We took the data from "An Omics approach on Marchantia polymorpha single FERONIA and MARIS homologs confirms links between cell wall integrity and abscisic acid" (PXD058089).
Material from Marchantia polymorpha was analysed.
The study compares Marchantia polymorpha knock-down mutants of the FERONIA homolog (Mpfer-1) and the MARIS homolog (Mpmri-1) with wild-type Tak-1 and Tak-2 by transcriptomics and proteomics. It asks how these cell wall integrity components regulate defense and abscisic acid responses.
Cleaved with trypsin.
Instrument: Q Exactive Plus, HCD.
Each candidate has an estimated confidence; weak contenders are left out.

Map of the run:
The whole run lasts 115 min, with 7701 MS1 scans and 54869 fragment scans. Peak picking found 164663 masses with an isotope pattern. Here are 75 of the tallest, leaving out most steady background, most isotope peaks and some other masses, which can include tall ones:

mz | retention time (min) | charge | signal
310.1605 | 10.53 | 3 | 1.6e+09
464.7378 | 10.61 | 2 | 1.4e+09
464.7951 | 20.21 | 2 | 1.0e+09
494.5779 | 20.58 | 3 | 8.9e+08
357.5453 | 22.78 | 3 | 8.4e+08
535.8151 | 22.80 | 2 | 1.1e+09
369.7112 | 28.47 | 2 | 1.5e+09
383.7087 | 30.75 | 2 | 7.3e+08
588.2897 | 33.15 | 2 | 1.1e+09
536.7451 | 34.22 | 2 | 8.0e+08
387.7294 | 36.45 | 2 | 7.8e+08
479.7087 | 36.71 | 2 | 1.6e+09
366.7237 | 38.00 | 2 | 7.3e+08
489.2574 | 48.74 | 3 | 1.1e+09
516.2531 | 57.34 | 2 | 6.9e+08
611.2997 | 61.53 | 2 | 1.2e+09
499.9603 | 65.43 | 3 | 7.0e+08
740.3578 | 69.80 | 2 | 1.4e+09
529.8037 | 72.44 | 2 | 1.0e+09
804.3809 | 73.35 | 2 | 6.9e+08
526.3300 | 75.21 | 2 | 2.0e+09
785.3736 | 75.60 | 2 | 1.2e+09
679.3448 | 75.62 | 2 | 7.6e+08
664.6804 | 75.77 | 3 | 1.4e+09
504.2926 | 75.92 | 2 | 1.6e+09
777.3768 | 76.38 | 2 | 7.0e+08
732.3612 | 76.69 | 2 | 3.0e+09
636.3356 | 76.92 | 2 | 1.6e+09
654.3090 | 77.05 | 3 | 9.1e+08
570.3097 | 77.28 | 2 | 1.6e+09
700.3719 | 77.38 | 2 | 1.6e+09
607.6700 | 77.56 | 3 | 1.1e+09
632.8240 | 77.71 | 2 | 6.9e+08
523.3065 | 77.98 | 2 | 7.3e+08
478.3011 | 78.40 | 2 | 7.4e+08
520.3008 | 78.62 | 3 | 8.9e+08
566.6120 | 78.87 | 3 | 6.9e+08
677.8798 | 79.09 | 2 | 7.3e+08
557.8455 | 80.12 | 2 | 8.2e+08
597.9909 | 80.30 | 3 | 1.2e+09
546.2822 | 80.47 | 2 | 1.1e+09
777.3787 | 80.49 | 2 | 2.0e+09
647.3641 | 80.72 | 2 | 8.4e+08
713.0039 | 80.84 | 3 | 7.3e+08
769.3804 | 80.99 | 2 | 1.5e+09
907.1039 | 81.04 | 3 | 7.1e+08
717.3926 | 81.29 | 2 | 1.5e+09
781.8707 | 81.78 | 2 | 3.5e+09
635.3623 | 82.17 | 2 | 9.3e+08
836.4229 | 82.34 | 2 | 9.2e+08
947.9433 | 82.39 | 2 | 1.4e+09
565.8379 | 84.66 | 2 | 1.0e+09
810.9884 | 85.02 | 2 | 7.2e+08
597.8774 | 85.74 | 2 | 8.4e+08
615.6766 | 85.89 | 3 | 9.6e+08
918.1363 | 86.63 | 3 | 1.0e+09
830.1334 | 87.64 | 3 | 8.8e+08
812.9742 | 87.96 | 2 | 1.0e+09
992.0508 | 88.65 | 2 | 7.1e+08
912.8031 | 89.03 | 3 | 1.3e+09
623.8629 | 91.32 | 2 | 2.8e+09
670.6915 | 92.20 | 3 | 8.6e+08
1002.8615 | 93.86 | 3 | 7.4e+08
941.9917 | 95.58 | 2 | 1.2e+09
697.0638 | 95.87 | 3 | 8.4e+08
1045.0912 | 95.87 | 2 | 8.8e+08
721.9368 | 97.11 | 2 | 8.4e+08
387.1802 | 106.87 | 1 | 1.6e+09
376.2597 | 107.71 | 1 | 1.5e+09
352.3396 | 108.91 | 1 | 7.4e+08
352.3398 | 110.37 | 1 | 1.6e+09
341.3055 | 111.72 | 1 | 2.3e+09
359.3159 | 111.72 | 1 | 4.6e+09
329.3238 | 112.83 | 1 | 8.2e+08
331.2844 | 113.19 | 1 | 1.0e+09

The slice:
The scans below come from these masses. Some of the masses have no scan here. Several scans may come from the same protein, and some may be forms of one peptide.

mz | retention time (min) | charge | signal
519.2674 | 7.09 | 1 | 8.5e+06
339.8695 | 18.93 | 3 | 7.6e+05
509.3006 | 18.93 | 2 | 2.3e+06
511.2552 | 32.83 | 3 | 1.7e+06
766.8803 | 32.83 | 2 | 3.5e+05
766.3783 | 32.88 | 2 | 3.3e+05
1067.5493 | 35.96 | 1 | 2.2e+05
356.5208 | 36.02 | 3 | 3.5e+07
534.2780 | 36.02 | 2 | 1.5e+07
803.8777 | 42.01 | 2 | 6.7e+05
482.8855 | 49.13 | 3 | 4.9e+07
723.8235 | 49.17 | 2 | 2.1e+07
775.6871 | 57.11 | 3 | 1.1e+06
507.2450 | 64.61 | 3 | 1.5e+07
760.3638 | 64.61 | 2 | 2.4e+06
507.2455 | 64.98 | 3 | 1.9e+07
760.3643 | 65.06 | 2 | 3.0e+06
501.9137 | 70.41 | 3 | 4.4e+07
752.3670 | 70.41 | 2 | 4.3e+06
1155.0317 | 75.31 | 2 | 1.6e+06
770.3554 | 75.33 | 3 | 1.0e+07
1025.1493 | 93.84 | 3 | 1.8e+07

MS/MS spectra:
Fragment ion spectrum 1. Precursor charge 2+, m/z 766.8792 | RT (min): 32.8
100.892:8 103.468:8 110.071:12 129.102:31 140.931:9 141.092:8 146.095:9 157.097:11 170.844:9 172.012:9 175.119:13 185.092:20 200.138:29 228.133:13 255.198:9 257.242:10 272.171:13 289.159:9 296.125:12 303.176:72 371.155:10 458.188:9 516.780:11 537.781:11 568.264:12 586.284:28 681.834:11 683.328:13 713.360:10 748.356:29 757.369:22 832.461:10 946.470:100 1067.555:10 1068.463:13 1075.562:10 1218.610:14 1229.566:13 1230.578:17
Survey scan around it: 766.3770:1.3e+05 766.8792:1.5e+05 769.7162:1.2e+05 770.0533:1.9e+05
Interpreted peaks: 175.119 y(1) | 303.176 y(2) | 946.470 y(8) | 537.781 y(9)^2 | 1218.610 y(11) | 185.092 b(2) | 371.155 b(4) | 458.188 b(5) | 586.284 b(6) | 683.328 b(7) | 1229.566 b(12) | 296.125 b(3)-H2O | 568.264 b(6)-H2O | 157.097 a(2) | 757.369 precursor-H2O^2 | 200.138 QV-CO internal | 228.133 QV internal | 1230.578 b(12) isotope
Best match: SPEGSKPGFQVDQR with an M+1 precursor
Posterior probability: 99%
Other possibilities: none close

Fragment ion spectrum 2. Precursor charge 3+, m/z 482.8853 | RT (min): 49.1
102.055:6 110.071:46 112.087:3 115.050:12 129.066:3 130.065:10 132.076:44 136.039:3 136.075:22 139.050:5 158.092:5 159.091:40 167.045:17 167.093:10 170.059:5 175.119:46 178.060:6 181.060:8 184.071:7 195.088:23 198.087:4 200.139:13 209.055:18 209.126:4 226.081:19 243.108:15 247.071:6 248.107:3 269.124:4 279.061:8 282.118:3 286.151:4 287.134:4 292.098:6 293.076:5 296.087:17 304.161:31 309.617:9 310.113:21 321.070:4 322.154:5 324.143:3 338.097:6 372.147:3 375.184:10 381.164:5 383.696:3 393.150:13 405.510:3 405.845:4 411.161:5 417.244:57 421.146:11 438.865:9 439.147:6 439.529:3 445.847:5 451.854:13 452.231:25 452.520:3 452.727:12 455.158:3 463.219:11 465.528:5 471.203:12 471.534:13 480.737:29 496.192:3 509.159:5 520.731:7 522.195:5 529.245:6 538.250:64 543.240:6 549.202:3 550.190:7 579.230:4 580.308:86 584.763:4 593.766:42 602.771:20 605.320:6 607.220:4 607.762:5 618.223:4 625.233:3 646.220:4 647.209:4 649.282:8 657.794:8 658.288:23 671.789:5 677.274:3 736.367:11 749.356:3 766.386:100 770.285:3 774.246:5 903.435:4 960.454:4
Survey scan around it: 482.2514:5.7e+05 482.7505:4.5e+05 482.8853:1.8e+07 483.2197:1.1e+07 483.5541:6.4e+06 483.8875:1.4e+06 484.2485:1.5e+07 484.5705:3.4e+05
Interpreted peaks: 175.119 y(1) | 304.161 y(2) | 417.244 y(3) | 209.126 y(3)^2 | 580.308 y(4) | 766.386 y(5) | 383.696 y(5)^2 | 452.231 y(6)^2 | 480.737 y(7)^2 | 538.250 y(8)^2 | 602.771 y(9)^2 | 243.108 b(2) | 372.147 b(3) | 158.092 y(1)-NH3 | 286.151 y(2)-H2O | 287.134 y(2)-NH3 | 749.356 y(5)-NH3 | 375.184 y(5)-NH3^2 | 529.245 y(8)-H2O^2 | 593.766 y(9)-H2O^2 | 657.794 y(10)-H2O^2 | 658.288 y(10)-NH3^2 | 226.081 b(2)-NH3 | 167.093 GH-CO internal | 195.088 GH internal | 310.113 DGH internal | 324.143 HW internal | 381.164 GHW internal | 496.192 DGHW internal | 102.055 imm. E | 110.071 imm. H | 112.087 imm. R-NH3 | 136.075 imm. Y | 159.091 imm. W
Best match: NQEDGHWYLER
Posterior probability: 99%
Other possibilities: none close

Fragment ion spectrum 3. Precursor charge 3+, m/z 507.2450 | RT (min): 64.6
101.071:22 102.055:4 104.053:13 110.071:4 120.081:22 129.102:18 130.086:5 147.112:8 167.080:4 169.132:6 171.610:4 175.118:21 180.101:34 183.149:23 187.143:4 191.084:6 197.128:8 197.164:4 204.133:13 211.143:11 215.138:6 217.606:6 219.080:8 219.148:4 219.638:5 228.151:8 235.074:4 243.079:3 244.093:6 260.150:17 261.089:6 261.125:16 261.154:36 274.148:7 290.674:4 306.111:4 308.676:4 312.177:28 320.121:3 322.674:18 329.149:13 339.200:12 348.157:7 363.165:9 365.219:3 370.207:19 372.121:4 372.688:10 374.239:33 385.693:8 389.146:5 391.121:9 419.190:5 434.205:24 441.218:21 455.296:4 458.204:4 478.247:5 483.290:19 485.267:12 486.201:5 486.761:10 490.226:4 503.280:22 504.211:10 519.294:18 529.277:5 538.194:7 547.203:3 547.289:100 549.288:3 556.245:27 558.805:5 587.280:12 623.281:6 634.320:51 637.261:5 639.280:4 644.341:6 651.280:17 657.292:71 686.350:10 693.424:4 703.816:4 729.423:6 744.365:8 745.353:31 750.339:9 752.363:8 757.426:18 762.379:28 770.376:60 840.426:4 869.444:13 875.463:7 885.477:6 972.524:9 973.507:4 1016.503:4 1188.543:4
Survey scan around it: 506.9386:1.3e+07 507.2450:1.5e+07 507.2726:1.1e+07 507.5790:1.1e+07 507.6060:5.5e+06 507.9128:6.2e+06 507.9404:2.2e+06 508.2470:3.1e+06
Interpreted peaks: 175.118 y(1) | 312.177 y(2) | 441.218 y(3) | 556.245 y(4) | 657.292 y(5) | 329.149 y(5)^2 | 770.376 y(6) | 385.693 y(6)^2 | 869.444 y(7) | 1016.503 y(8) | 703.816 y(12)^2 | 261.125 b(2) | 504.211 b(5) | 651.280 b(6) | 750.339 b(7) | 639.280 y(5)-H2O | 752.363 y(6)-H2O | 197.128 b(2)-CH4SO | 486.201 b(5)-H2O | 587.280 b(6)-CH4SO | 686.350 b(7)-CH4SO | 623.281 a(6) | 244.093 AGD internal | 320.121 GDF internal | 419.190 GDFV internal | 102.055 imm. E | 104.053 imm. M | 110.071 imm. H | 120.081 imm. F
Best match: IM(+15.99)AGDFVLTDEHR
Posterior probability: 99%
Other possibilities: none close
Probably co-isolated: KASM(+15.99)IPLQMELGGK (3+), giving 147.112 y(1) | 204.133 y(2) | 261.154 y(3) | 374.239 y(4) | 434.205 b(4) | 503.280 y(5) | 547.289 b(5) | 634.320 y(6) | 644.341 b(6) | 757.426 b(7) | 762.379 y(7) | 875.463 y(8) | 885.477 b(8)

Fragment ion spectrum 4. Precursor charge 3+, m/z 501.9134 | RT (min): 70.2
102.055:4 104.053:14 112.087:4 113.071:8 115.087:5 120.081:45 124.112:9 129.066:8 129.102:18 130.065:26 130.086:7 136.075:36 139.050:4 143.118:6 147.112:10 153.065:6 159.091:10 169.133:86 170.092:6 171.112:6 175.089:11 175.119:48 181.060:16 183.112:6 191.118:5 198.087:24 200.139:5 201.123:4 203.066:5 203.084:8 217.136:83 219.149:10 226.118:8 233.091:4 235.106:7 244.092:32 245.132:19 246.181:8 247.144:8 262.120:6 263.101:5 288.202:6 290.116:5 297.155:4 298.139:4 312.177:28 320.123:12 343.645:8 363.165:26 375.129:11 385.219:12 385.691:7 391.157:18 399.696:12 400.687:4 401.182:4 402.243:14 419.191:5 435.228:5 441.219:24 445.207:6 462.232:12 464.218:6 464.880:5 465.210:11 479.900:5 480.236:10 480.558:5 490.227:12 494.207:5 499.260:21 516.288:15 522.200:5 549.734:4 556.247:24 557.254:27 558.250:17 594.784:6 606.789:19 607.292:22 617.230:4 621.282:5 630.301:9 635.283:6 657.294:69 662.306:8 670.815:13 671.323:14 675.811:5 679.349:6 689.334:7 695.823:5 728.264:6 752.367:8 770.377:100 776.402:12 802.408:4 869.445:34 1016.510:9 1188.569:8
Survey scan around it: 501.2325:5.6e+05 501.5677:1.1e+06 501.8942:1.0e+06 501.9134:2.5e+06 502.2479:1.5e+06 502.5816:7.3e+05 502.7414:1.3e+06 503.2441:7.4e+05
Compared with scan 3, this peptide measures about 15.99 Da lighter. The peaks in common include that scan's y(2), y(3), y(4), y(5), y(6), y(6)^2, y(7) and y(8). Shifted by that mass, divided by the ion's charge: that scan's b(2) to 245.132, b(6) to 635.283, y(12)^2 to 695.823.
Interpreted peaks: 175.119 y(1) | 312.177 y(2) | 441.219 y(3) | 556.247 y(4) | 657.294 y(5) | 770.377 y(6) | 385.691 y(6)^2 | 869.445 y(7) | 435.228 y(7)^2 | 1016.510 y(8) | 1188.569 y(10) | 594.784 y(10)^2 | 630.301 y(11)^2 | 695.823 y(12)^2 | 464.218 y(12)^3 | 245.132 b(2) | 635.283 b(6) | 752.367 y(6)-H2O | 217.136 a(2) | 607.292 a(6) | 244.092 AGD internal | 320.123 GDF internal | 375.129 MAGD internal | 391.157 AGDF internal | 419.191 GDFV internal | 102.055 imm. E | 104.053 imm. M | 112.087 imm. R-NH3 | 120.081 imm. F
Best match: IMAGDFVLTDEHR
Posterior probability: 99%
Other possibilities: none close

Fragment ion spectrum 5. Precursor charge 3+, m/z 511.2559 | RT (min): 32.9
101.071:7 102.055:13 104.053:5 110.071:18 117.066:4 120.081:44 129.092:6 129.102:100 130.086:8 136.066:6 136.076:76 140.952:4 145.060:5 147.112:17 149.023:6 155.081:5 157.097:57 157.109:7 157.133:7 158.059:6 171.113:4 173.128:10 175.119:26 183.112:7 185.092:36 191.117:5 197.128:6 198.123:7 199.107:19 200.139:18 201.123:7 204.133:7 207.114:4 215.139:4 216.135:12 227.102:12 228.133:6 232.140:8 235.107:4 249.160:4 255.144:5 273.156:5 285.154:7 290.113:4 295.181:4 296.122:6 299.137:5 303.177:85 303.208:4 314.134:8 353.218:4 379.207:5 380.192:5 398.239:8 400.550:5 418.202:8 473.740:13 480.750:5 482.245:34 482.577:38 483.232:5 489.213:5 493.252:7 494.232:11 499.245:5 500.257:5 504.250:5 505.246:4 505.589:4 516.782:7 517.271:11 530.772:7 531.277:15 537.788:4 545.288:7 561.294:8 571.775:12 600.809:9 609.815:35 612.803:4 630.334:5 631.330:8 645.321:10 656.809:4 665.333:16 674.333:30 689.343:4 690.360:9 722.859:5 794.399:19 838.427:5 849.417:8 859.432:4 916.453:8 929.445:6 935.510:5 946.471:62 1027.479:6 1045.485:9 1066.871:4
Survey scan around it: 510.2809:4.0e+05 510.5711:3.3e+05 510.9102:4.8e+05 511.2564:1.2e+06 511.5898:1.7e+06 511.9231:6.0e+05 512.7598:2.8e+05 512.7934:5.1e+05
Interpreted peaks: 175.119 y(1) | 303.177 y(2) | 418.202 y(3) | 517.271 y(4) | 849.417 y(7) | 946.471 y(8) | 473.740 y(8)^2 | 537.788 y(9)^2 | 609.815 y(11)^2 | 674.333 y(12)^2 | 722.859 y(13)^2 | 482.245 y(13)^3 | 185.092 b(2) | 314.134 b(3) | 157.109 y(1)-H2O | 929.445 y(8)-NH3 | 600.809 y(11)-H2O^2 | 296.122 b(3)-H2O | 499.245 b(10)-H2O^2 | 157.097 a(2) | 505.246 precursor-H2O^3 | 255.144 GSK-H2O internal | 273.156 GSK internal | 101.071 imm. Q | 102.055 imm. E | 120.081 imm. F | 482.577 y(13)^3 isotope
Best match: SPEGSKPGFQVDQR
Posterior probability: 99%
Other possibilities: none close

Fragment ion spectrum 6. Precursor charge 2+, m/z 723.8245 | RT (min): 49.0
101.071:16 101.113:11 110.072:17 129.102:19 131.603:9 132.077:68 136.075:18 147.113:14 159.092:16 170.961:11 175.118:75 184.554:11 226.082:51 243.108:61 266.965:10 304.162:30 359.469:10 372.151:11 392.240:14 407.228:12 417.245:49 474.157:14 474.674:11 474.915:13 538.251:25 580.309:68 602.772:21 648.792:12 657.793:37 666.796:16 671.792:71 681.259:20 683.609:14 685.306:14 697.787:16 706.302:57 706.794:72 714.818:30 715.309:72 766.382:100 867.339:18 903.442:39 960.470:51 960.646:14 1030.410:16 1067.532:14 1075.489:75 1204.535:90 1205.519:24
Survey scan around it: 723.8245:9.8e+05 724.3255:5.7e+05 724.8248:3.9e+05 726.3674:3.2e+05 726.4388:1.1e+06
Same neutral mass as scan 2, at another charge and at about the same time. Recurring here: that scan's b(3), y(1), y(2), y(3), y(4), y(5), y(8)^2 and y(9)^2.
Interpreted peaks: 175.118 y(1) | 304.162 y(2) | 417.245 y(3) | 580.309 y(4) | 766.382 y(5) | 903.442 y(6) | 960.470 y(7) | 1075.489 y(8) | 538.251 y(8)^2 | 1204.535 y(9) | 602.772 y(9)^2 | 666.796 y(10)^2 | 243.108 b(2) | 372.151 b(3) | 681.259 b(6) | 867.339 b(7) | 1030.410 b(8) | 657.793 y(10)-H2O^2 | 226.082 b(2)-NH3 | 714.818 precursor-H2O^2 | 715.309 precursor-NH3^2 | 101.071 imm. Q | 110.072 imm. H | 136.075 imm. Y | 159.092 imm. W
Best match: NQEDGHWYLER
Posterior probability: 99%
Other possibilities: none close

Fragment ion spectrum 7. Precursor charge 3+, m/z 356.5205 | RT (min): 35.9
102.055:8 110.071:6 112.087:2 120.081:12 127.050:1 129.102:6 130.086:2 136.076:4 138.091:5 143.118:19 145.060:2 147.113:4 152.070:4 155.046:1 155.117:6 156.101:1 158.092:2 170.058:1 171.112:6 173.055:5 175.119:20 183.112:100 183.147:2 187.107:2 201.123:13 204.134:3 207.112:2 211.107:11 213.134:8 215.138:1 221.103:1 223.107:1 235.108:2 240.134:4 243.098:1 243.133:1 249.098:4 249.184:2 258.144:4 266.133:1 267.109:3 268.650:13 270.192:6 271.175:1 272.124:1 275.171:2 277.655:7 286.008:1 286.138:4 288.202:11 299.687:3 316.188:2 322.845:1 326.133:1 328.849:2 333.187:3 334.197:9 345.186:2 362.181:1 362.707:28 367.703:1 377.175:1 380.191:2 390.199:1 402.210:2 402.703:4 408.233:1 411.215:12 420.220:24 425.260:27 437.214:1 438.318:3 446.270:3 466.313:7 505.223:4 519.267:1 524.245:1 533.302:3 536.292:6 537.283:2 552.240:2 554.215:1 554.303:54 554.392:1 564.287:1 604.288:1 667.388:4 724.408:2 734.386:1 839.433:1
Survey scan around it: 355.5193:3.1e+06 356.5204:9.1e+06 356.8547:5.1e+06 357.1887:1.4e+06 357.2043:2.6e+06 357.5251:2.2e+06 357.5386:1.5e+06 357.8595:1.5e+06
Interpreted peaks: 175.119 y(1) | 288.202 y(2) | 425.260 y(3) | 213.134 y(3)^2 | 554.303 y(4) | 277.655 y(4)^2 | 667.388 y(5) | 334.197 y(5)^2 | 724.408 y(6) | 362.707 y(6)^2 | 839.433 y(7) | 420.220 y(7)^2 | 158.092 y(1)-NH3 | 270.192 y(2)-H2O | 271.175 y(2)-NH3 | 408.233 y(3)-NH3 | 536.292 y(4)-H2O | 268.650 y(4)-H2O^2 | 411.215 y(7)-H2O^2 | 211.107 b(2)-H2O | 326.133 b(3)-H2O | 102.055 a(1) | 201.123 a(2) | 143.118 GI-CO internal | 145.060 DG-CO internal | 171.112 GI internal | 173.055 DG internal | 215.138 IE-CO internal | 243.133 IE internal | 249.098 EH-H2O internal | 267.109 EH internal | 272.124 VDG internal | 286.138 DGI internal | 362.181 IEH-H2O internal | 380.191 IEH internal | 437.214 GIEH internal | 110.071 imm. H | 112.087 imm. R-NH3
Best match: EVDGIEHIR
Posterior probability: 99%
Other possibilities: none close

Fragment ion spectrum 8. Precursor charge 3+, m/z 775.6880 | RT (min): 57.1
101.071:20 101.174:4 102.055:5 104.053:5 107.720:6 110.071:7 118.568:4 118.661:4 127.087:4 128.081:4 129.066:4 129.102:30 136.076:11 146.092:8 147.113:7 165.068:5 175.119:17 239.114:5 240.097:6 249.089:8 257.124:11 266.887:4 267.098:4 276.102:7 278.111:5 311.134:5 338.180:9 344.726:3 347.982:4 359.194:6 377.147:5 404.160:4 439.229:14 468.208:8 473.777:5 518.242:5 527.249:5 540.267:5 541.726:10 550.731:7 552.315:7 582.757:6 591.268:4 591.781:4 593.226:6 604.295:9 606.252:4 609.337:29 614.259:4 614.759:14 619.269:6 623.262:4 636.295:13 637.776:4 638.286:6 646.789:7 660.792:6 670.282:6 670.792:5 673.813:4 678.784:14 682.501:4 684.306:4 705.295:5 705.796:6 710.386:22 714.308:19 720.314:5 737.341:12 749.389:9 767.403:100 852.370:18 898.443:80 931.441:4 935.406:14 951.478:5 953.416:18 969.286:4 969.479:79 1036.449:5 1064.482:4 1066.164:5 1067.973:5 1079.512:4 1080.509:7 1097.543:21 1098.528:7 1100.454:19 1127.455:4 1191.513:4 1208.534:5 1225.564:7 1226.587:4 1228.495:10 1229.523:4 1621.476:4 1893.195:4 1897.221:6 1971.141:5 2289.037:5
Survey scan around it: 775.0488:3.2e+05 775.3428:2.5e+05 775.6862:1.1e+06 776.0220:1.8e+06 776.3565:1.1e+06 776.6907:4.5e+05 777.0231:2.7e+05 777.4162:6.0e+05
Interpreted peaks: 175.119 y(1) | 338.180 y(2) | 439.229 y(3) | 552.315 y(4) | 609.337 y(5) | 710.386 y(6) | 767.403 y(7) | 898.443 y(8) | 969.479 y(9) | 1097.543 y(10) | 359.194 b(3) | 636.295 b(5) | 737.341 b(6) | 852.370 b(7) | 953.416 b(8) | 1100.454 b(9) | 550.731 b(9)^2 | 1228.495 b(10) | 614.759 b(10)^2 | 678.784 b(11)^2 | 714.308 b(12)^2 | 749.389 y(7)-H2O | 951.478 y(9)-H2O | 1079.512 y(10)-H2O | 1080.509 y(10)-NH3 | 540.267 y(10)-H2O^2 | 604.295 y(11)-H2O^2 | 619.269 b(5)-NH3 | 720.314 b(6)-NH3 | 935.406 b(8)-H2O | 468.208 b(8)-H2O^2 | 1036.449 b(9)-CH4SO | 541.726 b(9)-H2O^2 | 606.252 b(10)-NH3^2 | 670.282 b(11)-NH3^2 | 705.295 b(12)-H2O^2 | 705.796 b(12)-NH3^2 | 249.089 TM(+15.99) internal | 257.124 QQ internal | 276.102 M(+15.99)Q internal | 278.111 NY internal | 377.147 TM(+15.99)Q internal | 404.160 M(+15.99)QQ internal | 101.071 imm. Q | 102.055 imm. E | 104.053 imm. M | 136.076 imm. Y
Best match: KTENYTDTM(+15.99)QQAMGTGLTYR
Posterior probability: 99%
Other possibilities: none close

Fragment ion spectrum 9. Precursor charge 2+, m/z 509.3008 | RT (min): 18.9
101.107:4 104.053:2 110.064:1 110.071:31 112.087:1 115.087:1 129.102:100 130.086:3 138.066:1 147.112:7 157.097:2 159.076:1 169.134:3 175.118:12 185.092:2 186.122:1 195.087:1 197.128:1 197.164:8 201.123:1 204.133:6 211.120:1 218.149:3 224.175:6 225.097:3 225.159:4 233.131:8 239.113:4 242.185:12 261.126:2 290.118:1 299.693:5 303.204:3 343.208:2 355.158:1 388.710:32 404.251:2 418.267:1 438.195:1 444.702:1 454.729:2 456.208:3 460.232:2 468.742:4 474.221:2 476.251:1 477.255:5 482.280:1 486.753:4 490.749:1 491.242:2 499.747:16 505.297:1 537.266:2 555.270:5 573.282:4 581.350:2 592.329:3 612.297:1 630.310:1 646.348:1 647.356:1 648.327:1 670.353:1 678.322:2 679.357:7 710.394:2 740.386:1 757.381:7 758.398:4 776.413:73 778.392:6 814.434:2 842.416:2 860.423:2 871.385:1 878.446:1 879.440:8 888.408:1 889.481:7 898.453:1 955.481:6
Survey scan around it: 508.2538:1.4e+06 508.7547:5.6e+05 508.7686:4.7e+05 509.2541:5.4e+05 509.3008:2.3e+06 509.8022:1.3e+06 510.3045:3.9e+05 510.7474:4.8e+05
Interpreted peaks: 147.112 y(1) | 204.133 y(2) | 303.204 y(3) | 404.251 y(4) | 505.297 y(5) | 592.329 y(6) | 679.357 y(7) | 776.413 y(8) | 388.710 y(8)^2 | 242.185 b(2) | 129.102 y(1)-H2O | 130.086 y(1)-NH3 | 186.122 y(2)-H2O | 758.398 y(8)-H2O | 224.175 b(2)-H2O | 225.159 b(2)-NH3 | 101.107 a(1) | 474.221 PSSTT internal | 573.282 PSSTTV internal
Best match: KLPSSTTVGK
Posterior probability: 99%
Other possibilities: none close

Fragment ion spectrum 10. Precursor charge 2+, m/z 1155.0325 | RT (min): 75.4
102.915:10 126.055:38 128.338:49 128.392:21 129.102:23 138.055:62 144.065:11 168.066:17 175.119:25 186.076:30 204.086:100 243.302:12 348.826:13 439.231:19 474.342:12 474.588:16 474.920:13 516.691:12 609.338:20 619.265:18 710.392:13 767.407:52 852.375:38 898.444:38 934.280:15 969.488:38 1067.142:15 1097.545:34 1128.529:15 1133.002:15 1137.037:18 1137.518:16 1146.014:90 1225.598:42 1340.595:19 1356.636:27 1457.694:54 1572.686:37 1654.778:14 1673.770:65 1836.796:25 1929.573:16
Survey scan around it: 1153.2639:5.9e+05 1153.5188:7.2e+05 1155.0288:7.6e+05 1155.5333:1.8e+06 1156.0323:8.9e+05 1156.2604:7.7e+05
Relative to scan 8, this peptide measures about 15.99 Da lighter. Shared peaks include that scan's y(1), y(3), y(5), y(6), y(7), y(8), y(9) and y(10).
Interpreted peaks: 175.119 y(1) | 439.231 y(3) | 609.338 y(5) | 710.392 y(6) | 767.407 y(7) | 898.444 y(8) | 969.488 y(9) | 1097.545 y(10) | 1225.598 y(11) | 1356.636 y(12) | 1457.694 y(13) | 1673.770 y(15) | 852.375 b(7) | 1340.595 b(11) | 619.265 b(5)-NH3 | 1146.014 precursor-H2O^2
Best match: KTENYTDTMQQAMGTGLTYR
Posterior probability: 99%
Other possibilities: none close

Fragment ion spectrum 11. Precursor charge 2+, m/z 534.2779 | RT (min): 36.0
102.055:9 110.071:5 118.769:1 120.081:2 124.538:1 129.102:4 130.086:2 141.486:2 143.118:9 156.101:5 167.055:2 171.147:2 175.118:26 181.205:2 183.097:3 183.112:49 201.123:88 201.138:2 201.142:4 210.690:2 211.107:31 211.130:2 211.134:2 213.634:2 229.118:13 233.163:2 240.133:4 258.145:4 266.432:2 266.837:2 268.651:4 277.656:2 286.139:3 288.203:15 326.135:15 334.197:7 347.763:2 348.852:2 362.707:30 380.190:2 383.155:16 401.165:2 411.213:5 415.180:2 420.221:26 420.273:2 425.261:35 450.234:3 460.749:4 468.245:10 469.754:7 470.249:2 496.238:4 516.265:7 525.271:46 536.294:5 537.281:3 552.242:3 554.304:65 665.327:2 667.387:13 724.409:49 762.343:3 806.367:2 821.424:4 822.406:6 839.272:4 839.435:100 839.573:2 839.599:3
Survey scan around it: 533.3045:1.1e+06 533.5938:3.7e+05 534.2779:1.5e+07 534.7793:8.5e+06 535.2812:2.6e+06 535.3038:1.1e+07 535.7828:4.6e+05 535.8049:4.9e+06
The same neutral mass as scan 7, at another charge and at about the same time. Recurring here: that scan's y(4), y(4)^2, y(5), y(5)^2, y(6), y(6)^2, y(7) and y(7)^2.
Interpreted peaks: 175.118 y(1) | 288.203 y(2) | 425.261 y(3) | 554.304 y(4) | 277.656 y(4)^2 | 667.387 y(5) | 334.197 y(5)^2 | 724.409 y(6) | 362.707 y(6)^2 | 839.435 y(7) | 420.221 y(7)^2 | 469.754 y(8)^2 | 229.118 b(2) | 401.165 b(4) | 536.294 y(4)-H2O | 537.281 y(4)-NH3 | 268.651 y(4)-H2O^2 | 821.424 y(7)-H2O | 822.406 y(7)-NH3 | 411.213 y(7)-H2O^2 | 460.749 y(8)-H2O^2 | 211.107 b(2)-H2O | 326.135 b(3)-H2O | 383.155 b(4)-H2O | 496.238 b(5)-H2O | 762.343 b(7)-H2O | 102.055 a(1) | 201.123 a(2) | 525.271 precursor-H2O^2 | 286.139 DGI internal | 380.190 IEH internal | 415.180 DGIE internal | 110.071 imm. H
Best match: EVDGIEHIR
Posterior probability: 99%
Other possibilities: none close

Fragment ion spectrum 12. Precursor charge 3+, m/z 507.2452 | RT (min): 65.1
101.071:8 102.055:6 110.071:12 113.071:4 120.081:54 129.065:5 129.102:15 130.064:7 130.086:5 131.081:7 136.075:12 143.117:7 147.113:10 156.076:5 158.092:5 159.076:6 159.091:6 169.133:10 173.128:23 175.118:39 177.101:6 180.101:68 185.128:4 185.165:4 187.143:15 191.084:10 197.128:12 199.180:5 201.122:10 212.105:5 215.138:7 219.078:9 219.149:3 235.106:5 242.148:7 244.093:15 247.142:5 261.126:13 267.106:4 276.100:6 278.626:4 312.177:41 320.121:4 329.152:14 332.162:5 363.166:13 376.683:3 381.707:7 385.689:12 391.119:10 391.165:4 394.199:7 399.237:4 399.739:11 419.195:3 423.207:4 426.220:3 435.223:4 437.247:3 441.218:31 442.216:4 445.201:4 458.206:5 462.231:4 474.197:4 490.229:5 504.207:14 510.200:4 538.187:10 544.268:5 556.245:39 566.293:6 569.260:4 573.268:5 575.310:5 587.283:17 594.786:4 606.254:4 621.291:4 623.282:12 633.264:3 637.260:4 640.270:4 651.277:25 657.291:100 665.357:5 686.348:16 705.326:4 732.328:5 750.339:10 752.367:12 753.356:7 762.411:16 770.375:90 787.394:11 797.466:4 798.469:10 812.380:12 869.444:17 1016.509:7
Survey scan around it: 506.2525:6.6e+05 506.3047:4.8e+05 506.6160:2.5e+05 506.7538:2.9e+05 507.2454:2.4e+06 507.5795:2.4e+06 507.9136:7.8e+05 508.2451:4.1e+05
Same precursor as scan 3. Shared peaks include scan 3's y(3), y(4), y(5), y(5)^2, y(6), y(6)^2, y(7) and y(8).
Interpreted peaks: 175.118 y(1) | 312.177 y(2) | 441.218 y(3) | 556.245 y(4) | 278.626 y(4)^2 | 657.291 y(5) | 329.152 y(5)^2 | 770.375 y(6) | 385.689 y(6)^2 | 869.444 y(7) | 435.223 y(7)^2 | 1016.509 y(8) | 594.786 y(10)^2 | 261.126 b(2) | 332.162 b(3) | 504.207 b(5) | 651.277 b(6) | 750.339 b(7) | 158.092 y(1)-NH3 | 423.207 y(3)-H2O | 212.105 y(3)-H2O^2 | 640.270 y(5)-NH3 | 752.367 y(6)-H2O | 753.356 y(6)-NH3 | 376.683 y(6)-H2O^2 | 426.220 y(7)-H2O^2 | 621.291 y(11)-H2O^2 | 197.128 b(2)-CH4SO | 587.283 b(6)-CH4SO | 633.264 b(6)-H2O | 686.348 b(7)-CH4SO | 732.328 b(7)-H2O | 623.282 a(6) | 101.071 AG-CO internal | 129.065 AG internal | 187.143 LT-CO internal | 191.084 M(+15.99)A-CO internal | 215.138 LT internal | 219.078 M(+15.99)A internal | 219.149 FV-CO internal | 244.093 AGD internal | 247.142 FV internal | 267.106 EH internal | 276.100 M(+15.99)AG internal | 320.121 GDF internal | 102.055 imm. E | 110.071 imm. H | 120.081 imm. F
Best match: IM(+15.99)AGDFVLTDEHR
Posterior probability: 99%
Other possibilities: none close

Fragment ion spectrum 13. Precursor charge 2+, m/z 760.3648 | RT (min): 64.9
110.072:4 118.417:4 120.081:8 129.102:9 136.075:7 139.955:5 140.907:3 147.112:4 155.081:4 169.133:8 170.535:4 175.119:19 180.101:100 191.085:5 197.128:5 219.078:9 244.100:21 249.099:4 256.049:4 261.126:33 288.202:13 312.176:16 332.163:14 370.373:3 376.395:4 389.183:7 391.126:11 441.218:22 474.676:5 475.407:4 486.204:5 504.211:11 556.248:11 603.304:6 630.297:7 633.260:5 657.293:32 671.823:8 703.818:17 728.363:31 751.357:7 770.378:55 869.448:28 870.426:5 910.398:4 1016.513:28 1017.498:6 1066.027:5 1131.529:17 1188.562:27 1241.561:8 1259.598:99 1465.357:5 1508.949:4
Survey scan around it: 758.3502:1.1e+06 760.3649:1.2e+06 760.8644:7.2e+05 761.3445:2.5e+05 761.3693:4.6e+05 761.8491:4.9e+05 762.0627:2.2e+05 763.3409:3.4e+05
The same neutral mass as scan 12, in a different charge state and at about the same time. The peaks in common include that scan's y(1), y(2), y(3), y(4), y(5), y(6), y(7) and y(8).
Interpreted peaks: 175.119 y(1) | 312.176 y(2) | 441.218 y(3) | 556.248 y(4) | 657.293 y(5) | 770.378 y(6) | 869.448 y(7) | 1016.513 y(8) | 1131.529 y(9) | 1188.562 y(10) | 1259.598 y(11) | 630.297 y(11)^2 | 703.818 y(12)^2 | 261.126 b(2) | 332.163 b(3) | 389.183 b(4) | 504.211 b(5) | 671.823 y(12)-CH4SO^2 | 197.128 b(2)-CH4SO | 486.204 b(5)-H2O | 728.363 precursor-CH4SO^2 | 751.357 precursor-H2O^2 | 191.085 M(+15.99)A-CO internal | 219.078 M(+15.99)A internal | 391.126 M(+15.99)AGD internal | 110.072 imm. H | 120.081 imm. F
Best match: IM(+15.99)AGDFVLTDEHR
Posterior probability: 99%
Other possibilities: none close

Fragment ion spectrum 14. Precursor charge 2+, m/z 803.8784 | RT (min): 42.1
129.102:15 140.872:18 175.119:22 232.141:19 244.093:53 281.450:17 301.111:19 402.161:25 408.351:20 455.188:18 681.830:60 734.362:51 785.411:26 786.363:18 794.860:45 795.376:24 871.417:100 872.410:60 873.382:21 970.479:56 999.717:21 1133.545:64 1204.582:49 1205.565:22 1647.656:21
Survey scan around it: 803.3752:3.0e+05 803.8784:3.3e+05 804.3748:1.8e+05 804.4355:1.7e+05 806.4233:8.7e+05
Interpreted peaks: 175.119 y(1) | 232.141 y(2) | 734.362 y(7) | 871.417 y(8) | 970.479 y(9) | 1133.545 y(10) | 1204.582 y(11) | 681.830 y(13)^2 | 244.093 b(2) | 301.111 b(3) | 402.161 b(4) | 455.188 b(5)-H2O | 794.860 precursor-NH3^2
Best match: NEGTAYVHC(+57.02)TAGLGR with an M+1 precursor
Posterior probability: 99%
Other possibilities: none close

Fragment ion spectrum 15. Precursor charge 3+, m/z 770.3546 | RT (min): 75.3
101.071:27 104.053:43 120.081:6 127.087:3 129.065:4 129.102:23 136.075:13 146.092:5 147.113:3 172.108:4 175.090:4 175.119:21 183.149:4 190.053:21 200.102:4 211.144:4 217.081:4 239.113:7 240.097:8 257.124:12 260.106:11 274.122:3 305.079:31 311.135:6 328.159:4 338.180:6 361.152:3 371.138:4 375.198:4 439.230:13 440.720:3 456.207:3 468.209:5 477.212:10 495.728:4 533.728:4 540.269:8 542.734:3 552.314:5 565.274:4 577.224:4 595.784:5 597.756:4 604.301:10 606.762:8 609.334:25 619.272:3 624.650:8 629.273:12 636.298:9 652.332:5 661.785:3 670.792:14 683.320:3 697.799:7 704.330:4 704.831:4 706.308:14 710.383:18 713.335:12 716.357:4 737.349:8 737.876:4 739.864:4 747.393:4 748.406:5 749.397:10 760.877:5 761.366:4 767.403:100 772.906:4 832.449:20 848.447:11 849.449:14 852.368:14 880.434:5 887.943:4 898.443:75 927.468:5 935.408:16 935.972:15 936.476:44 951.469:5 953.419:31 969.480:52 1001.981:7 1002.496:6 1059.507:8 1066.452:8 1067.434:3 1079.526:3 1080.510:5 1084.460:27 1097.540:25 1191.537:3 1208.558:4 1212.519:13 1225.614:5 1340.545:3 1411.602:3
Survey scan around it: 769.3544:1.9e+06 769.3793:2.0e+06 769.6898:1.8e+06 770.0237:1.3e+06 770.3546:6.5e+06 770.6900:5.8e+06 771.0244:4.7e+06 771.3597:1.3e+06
Same neutral mass as scan 10, at another charge and at about the same time. Shared peaks include scan 10's y(1), y(3), y(5), y(6), y(7), y(8), y(9) and y(10).
Interpreted peaks: 175.119 y(1) | 338.180 y(2) | 439.230 y(3) | 552.314 y(4) | 609.334 y(5) | 710.383 y(6) | 767.403 y(7) | 898.443 y(8) | 969.480 y(9) | 1097.540 y(10) | 636.298 b(5) | 737.349 b(6) | 852.368 b(7) | 953.419 b(8) | 477.212 b(8)^2 | 1084.460 b(9) | 542.734 b(9)^2 | 1212.519 b(10) | 606.762 b(10)^2 | 670.792 b(11)^2 | 1411.602 b(12) | 706.308 b(12)^2 | 749.397 y(7)-H2O | 375.198 y(7)-H2O^2 | 880.434 y(8)-H2O | 440.720 y(8)-H2O^2 | 951.469 y(9)-H2O | 1079.526 y(10)-H2O | 1080.510 y(10)-NH3 | 540.269 y(10)-H2O^2 | 604.301 y(11)-H2O^2 | 456.207 b(4)-NH3 | 619.272 b(5)-NH3 | 935.408 b(8)-H2O | 468.209 b(8)-H2O^2 | 1066.452 b(9)-H2O | 1067.434 b(9)-NH3 | 533.728 b(9)-H2O^2 | 597.756 b(10)-H2O^2 | 661.785 b(11)-H2O^2 | 697.799 b(12)-NH3^2 | 172.108 QA-CO internal | 200.102 QA internal | 217.081 TD internal | 257.124 QQ internal | 260.106 MQ internal | 328.159 QQA internal | 361.152 TMQ internal | 101.071 imm. Q | 104.053 imm. M | 136.075 imm. Y
Best match: KTENYTDTMQQAMGTGLTYR
Posterior probability: 99%
Other possibilities: none close

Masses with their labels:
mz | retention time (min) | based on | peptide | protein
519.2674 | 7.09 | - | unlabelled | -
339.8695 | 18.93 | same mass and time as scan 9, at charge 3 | KLPSSTTVGK | CAP-Gly domain-containing protein (A0AAF6BWL1)
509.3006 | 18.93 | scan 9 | KLPSSTTVGK | CAP-Gly domain-containing protein (A0AAF6BWL1)
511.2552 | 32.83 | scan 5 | SPEGSKPGFQVDQR | CAP-Gly domain-containing protein (A0AAF6BWL1)
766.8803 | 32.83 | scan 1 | SPEGSKPGFQVDQR with an M+1 precursor | CAP-Gly domain-containing protein (A0AAF6BWL1)
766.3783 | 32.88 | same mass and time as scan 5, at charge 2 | SPEGSKPGFQVDQR | CAP-Gly domain-containing protein (A0AAF6BWL1)
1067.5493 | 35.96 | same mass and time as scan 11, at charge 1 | EVDGIEHIR | Tyrosine specific protein phosphatases domain-containing protein (A0AAF6ASK5)
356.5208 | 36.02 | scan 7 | EVDGIEHIR | Tyrosine specific protein phosphatases domain-containing protein (A0AAF6ASK5)
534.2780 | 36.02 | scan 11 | EVDGIEHIR | Tyrosine specific protein phosphatases domain-containing protein (A0AAF6ASK5)
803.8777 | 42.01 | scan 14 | NEGTAYVHC(+57.02)TAGLGR with an M+1 precursor | Tyrosine specific protein phosphatases domain-containing protein (A0AAF6ASK5)
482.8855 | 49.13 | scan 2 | NQEDGHWYLER | Tyrosine specific protein phosphatases domain-containing protein (A0AAF6ASK5)
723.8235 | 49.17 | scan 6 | NQEDGHWYLER | Tyrosine specific protein phosphatases domain-containing protein (A0AAF6ASK5)
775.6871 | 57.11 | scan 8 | KTENYTDTM(+15.99)QQAMGTGLTYR | Tyrosine specific protein phosphatases domain-containing protein (A0AAF6ASK5)
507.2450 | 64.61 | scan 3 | IM(+15.99)AGDFVLTDEHR | Tyrosine specific protein phosphatases domain-containing protein (A0AAF6ASK5)
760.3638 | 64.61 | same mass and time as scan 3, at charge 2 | IM(+15.99)AGDFVLTDEHR | Tyrosine specific protein phosphatases domain-containing protein (A0AAF6ASK5)
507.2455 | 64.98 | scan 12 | IM(+15.99)AGDFVLTDEHR | Tyrosine specific protein phosphatases domain-containing protein (A0AAF6ASK5)
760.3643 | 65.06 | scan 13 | IM(+15.99)AGDFVLTDEHR | Tyrosine specific protein phosphatases domain-containing protein (A0AAF6ASK5)
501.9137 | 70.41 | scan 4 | IMAGDFVLTDEHR | Tyrosine specific protein phosphatases domain-containing protein (A0AAF6ASK5)
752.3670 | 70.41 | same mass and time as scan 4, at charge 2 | IMAGDFVLTDEHR | Tyrosine specific protein phosphatases domain-containing protein (A0AAF6ASK5)
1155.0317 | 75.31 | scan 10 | KTENYTDTMQQAMGTGLTYR | Tyrosine specific protein phosphatases domain-containing protein (A0AAF6ASK5)
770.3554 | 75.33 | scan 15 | KTENYTDTMQQAMGTGLTYR | Tyrosine specific protein phosphatases domain-containing protein (A0AAF6ASK5)
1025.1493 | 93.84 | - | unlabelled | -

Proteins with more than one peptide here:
- Scans 1, 5 and 9: 2 peptides of CAP-Gly domain-containing protein (Mp_7g05910, A0AAF6BWL1). These scans cover residues 2-15 and 483-492 of its 629 residues.
- Scans 2, 3, 4, 6, 7, 8, 10, 11, 12, 13, 14 and 15: 5 peptides of Tyrosine specific protein phosphatases domain-containing protein (Mp_1g21210, A0AAF6ASK5). These scans cover residues 83-102, 164-172, 201-215, 298-308 and 361-373 of its 385 residues.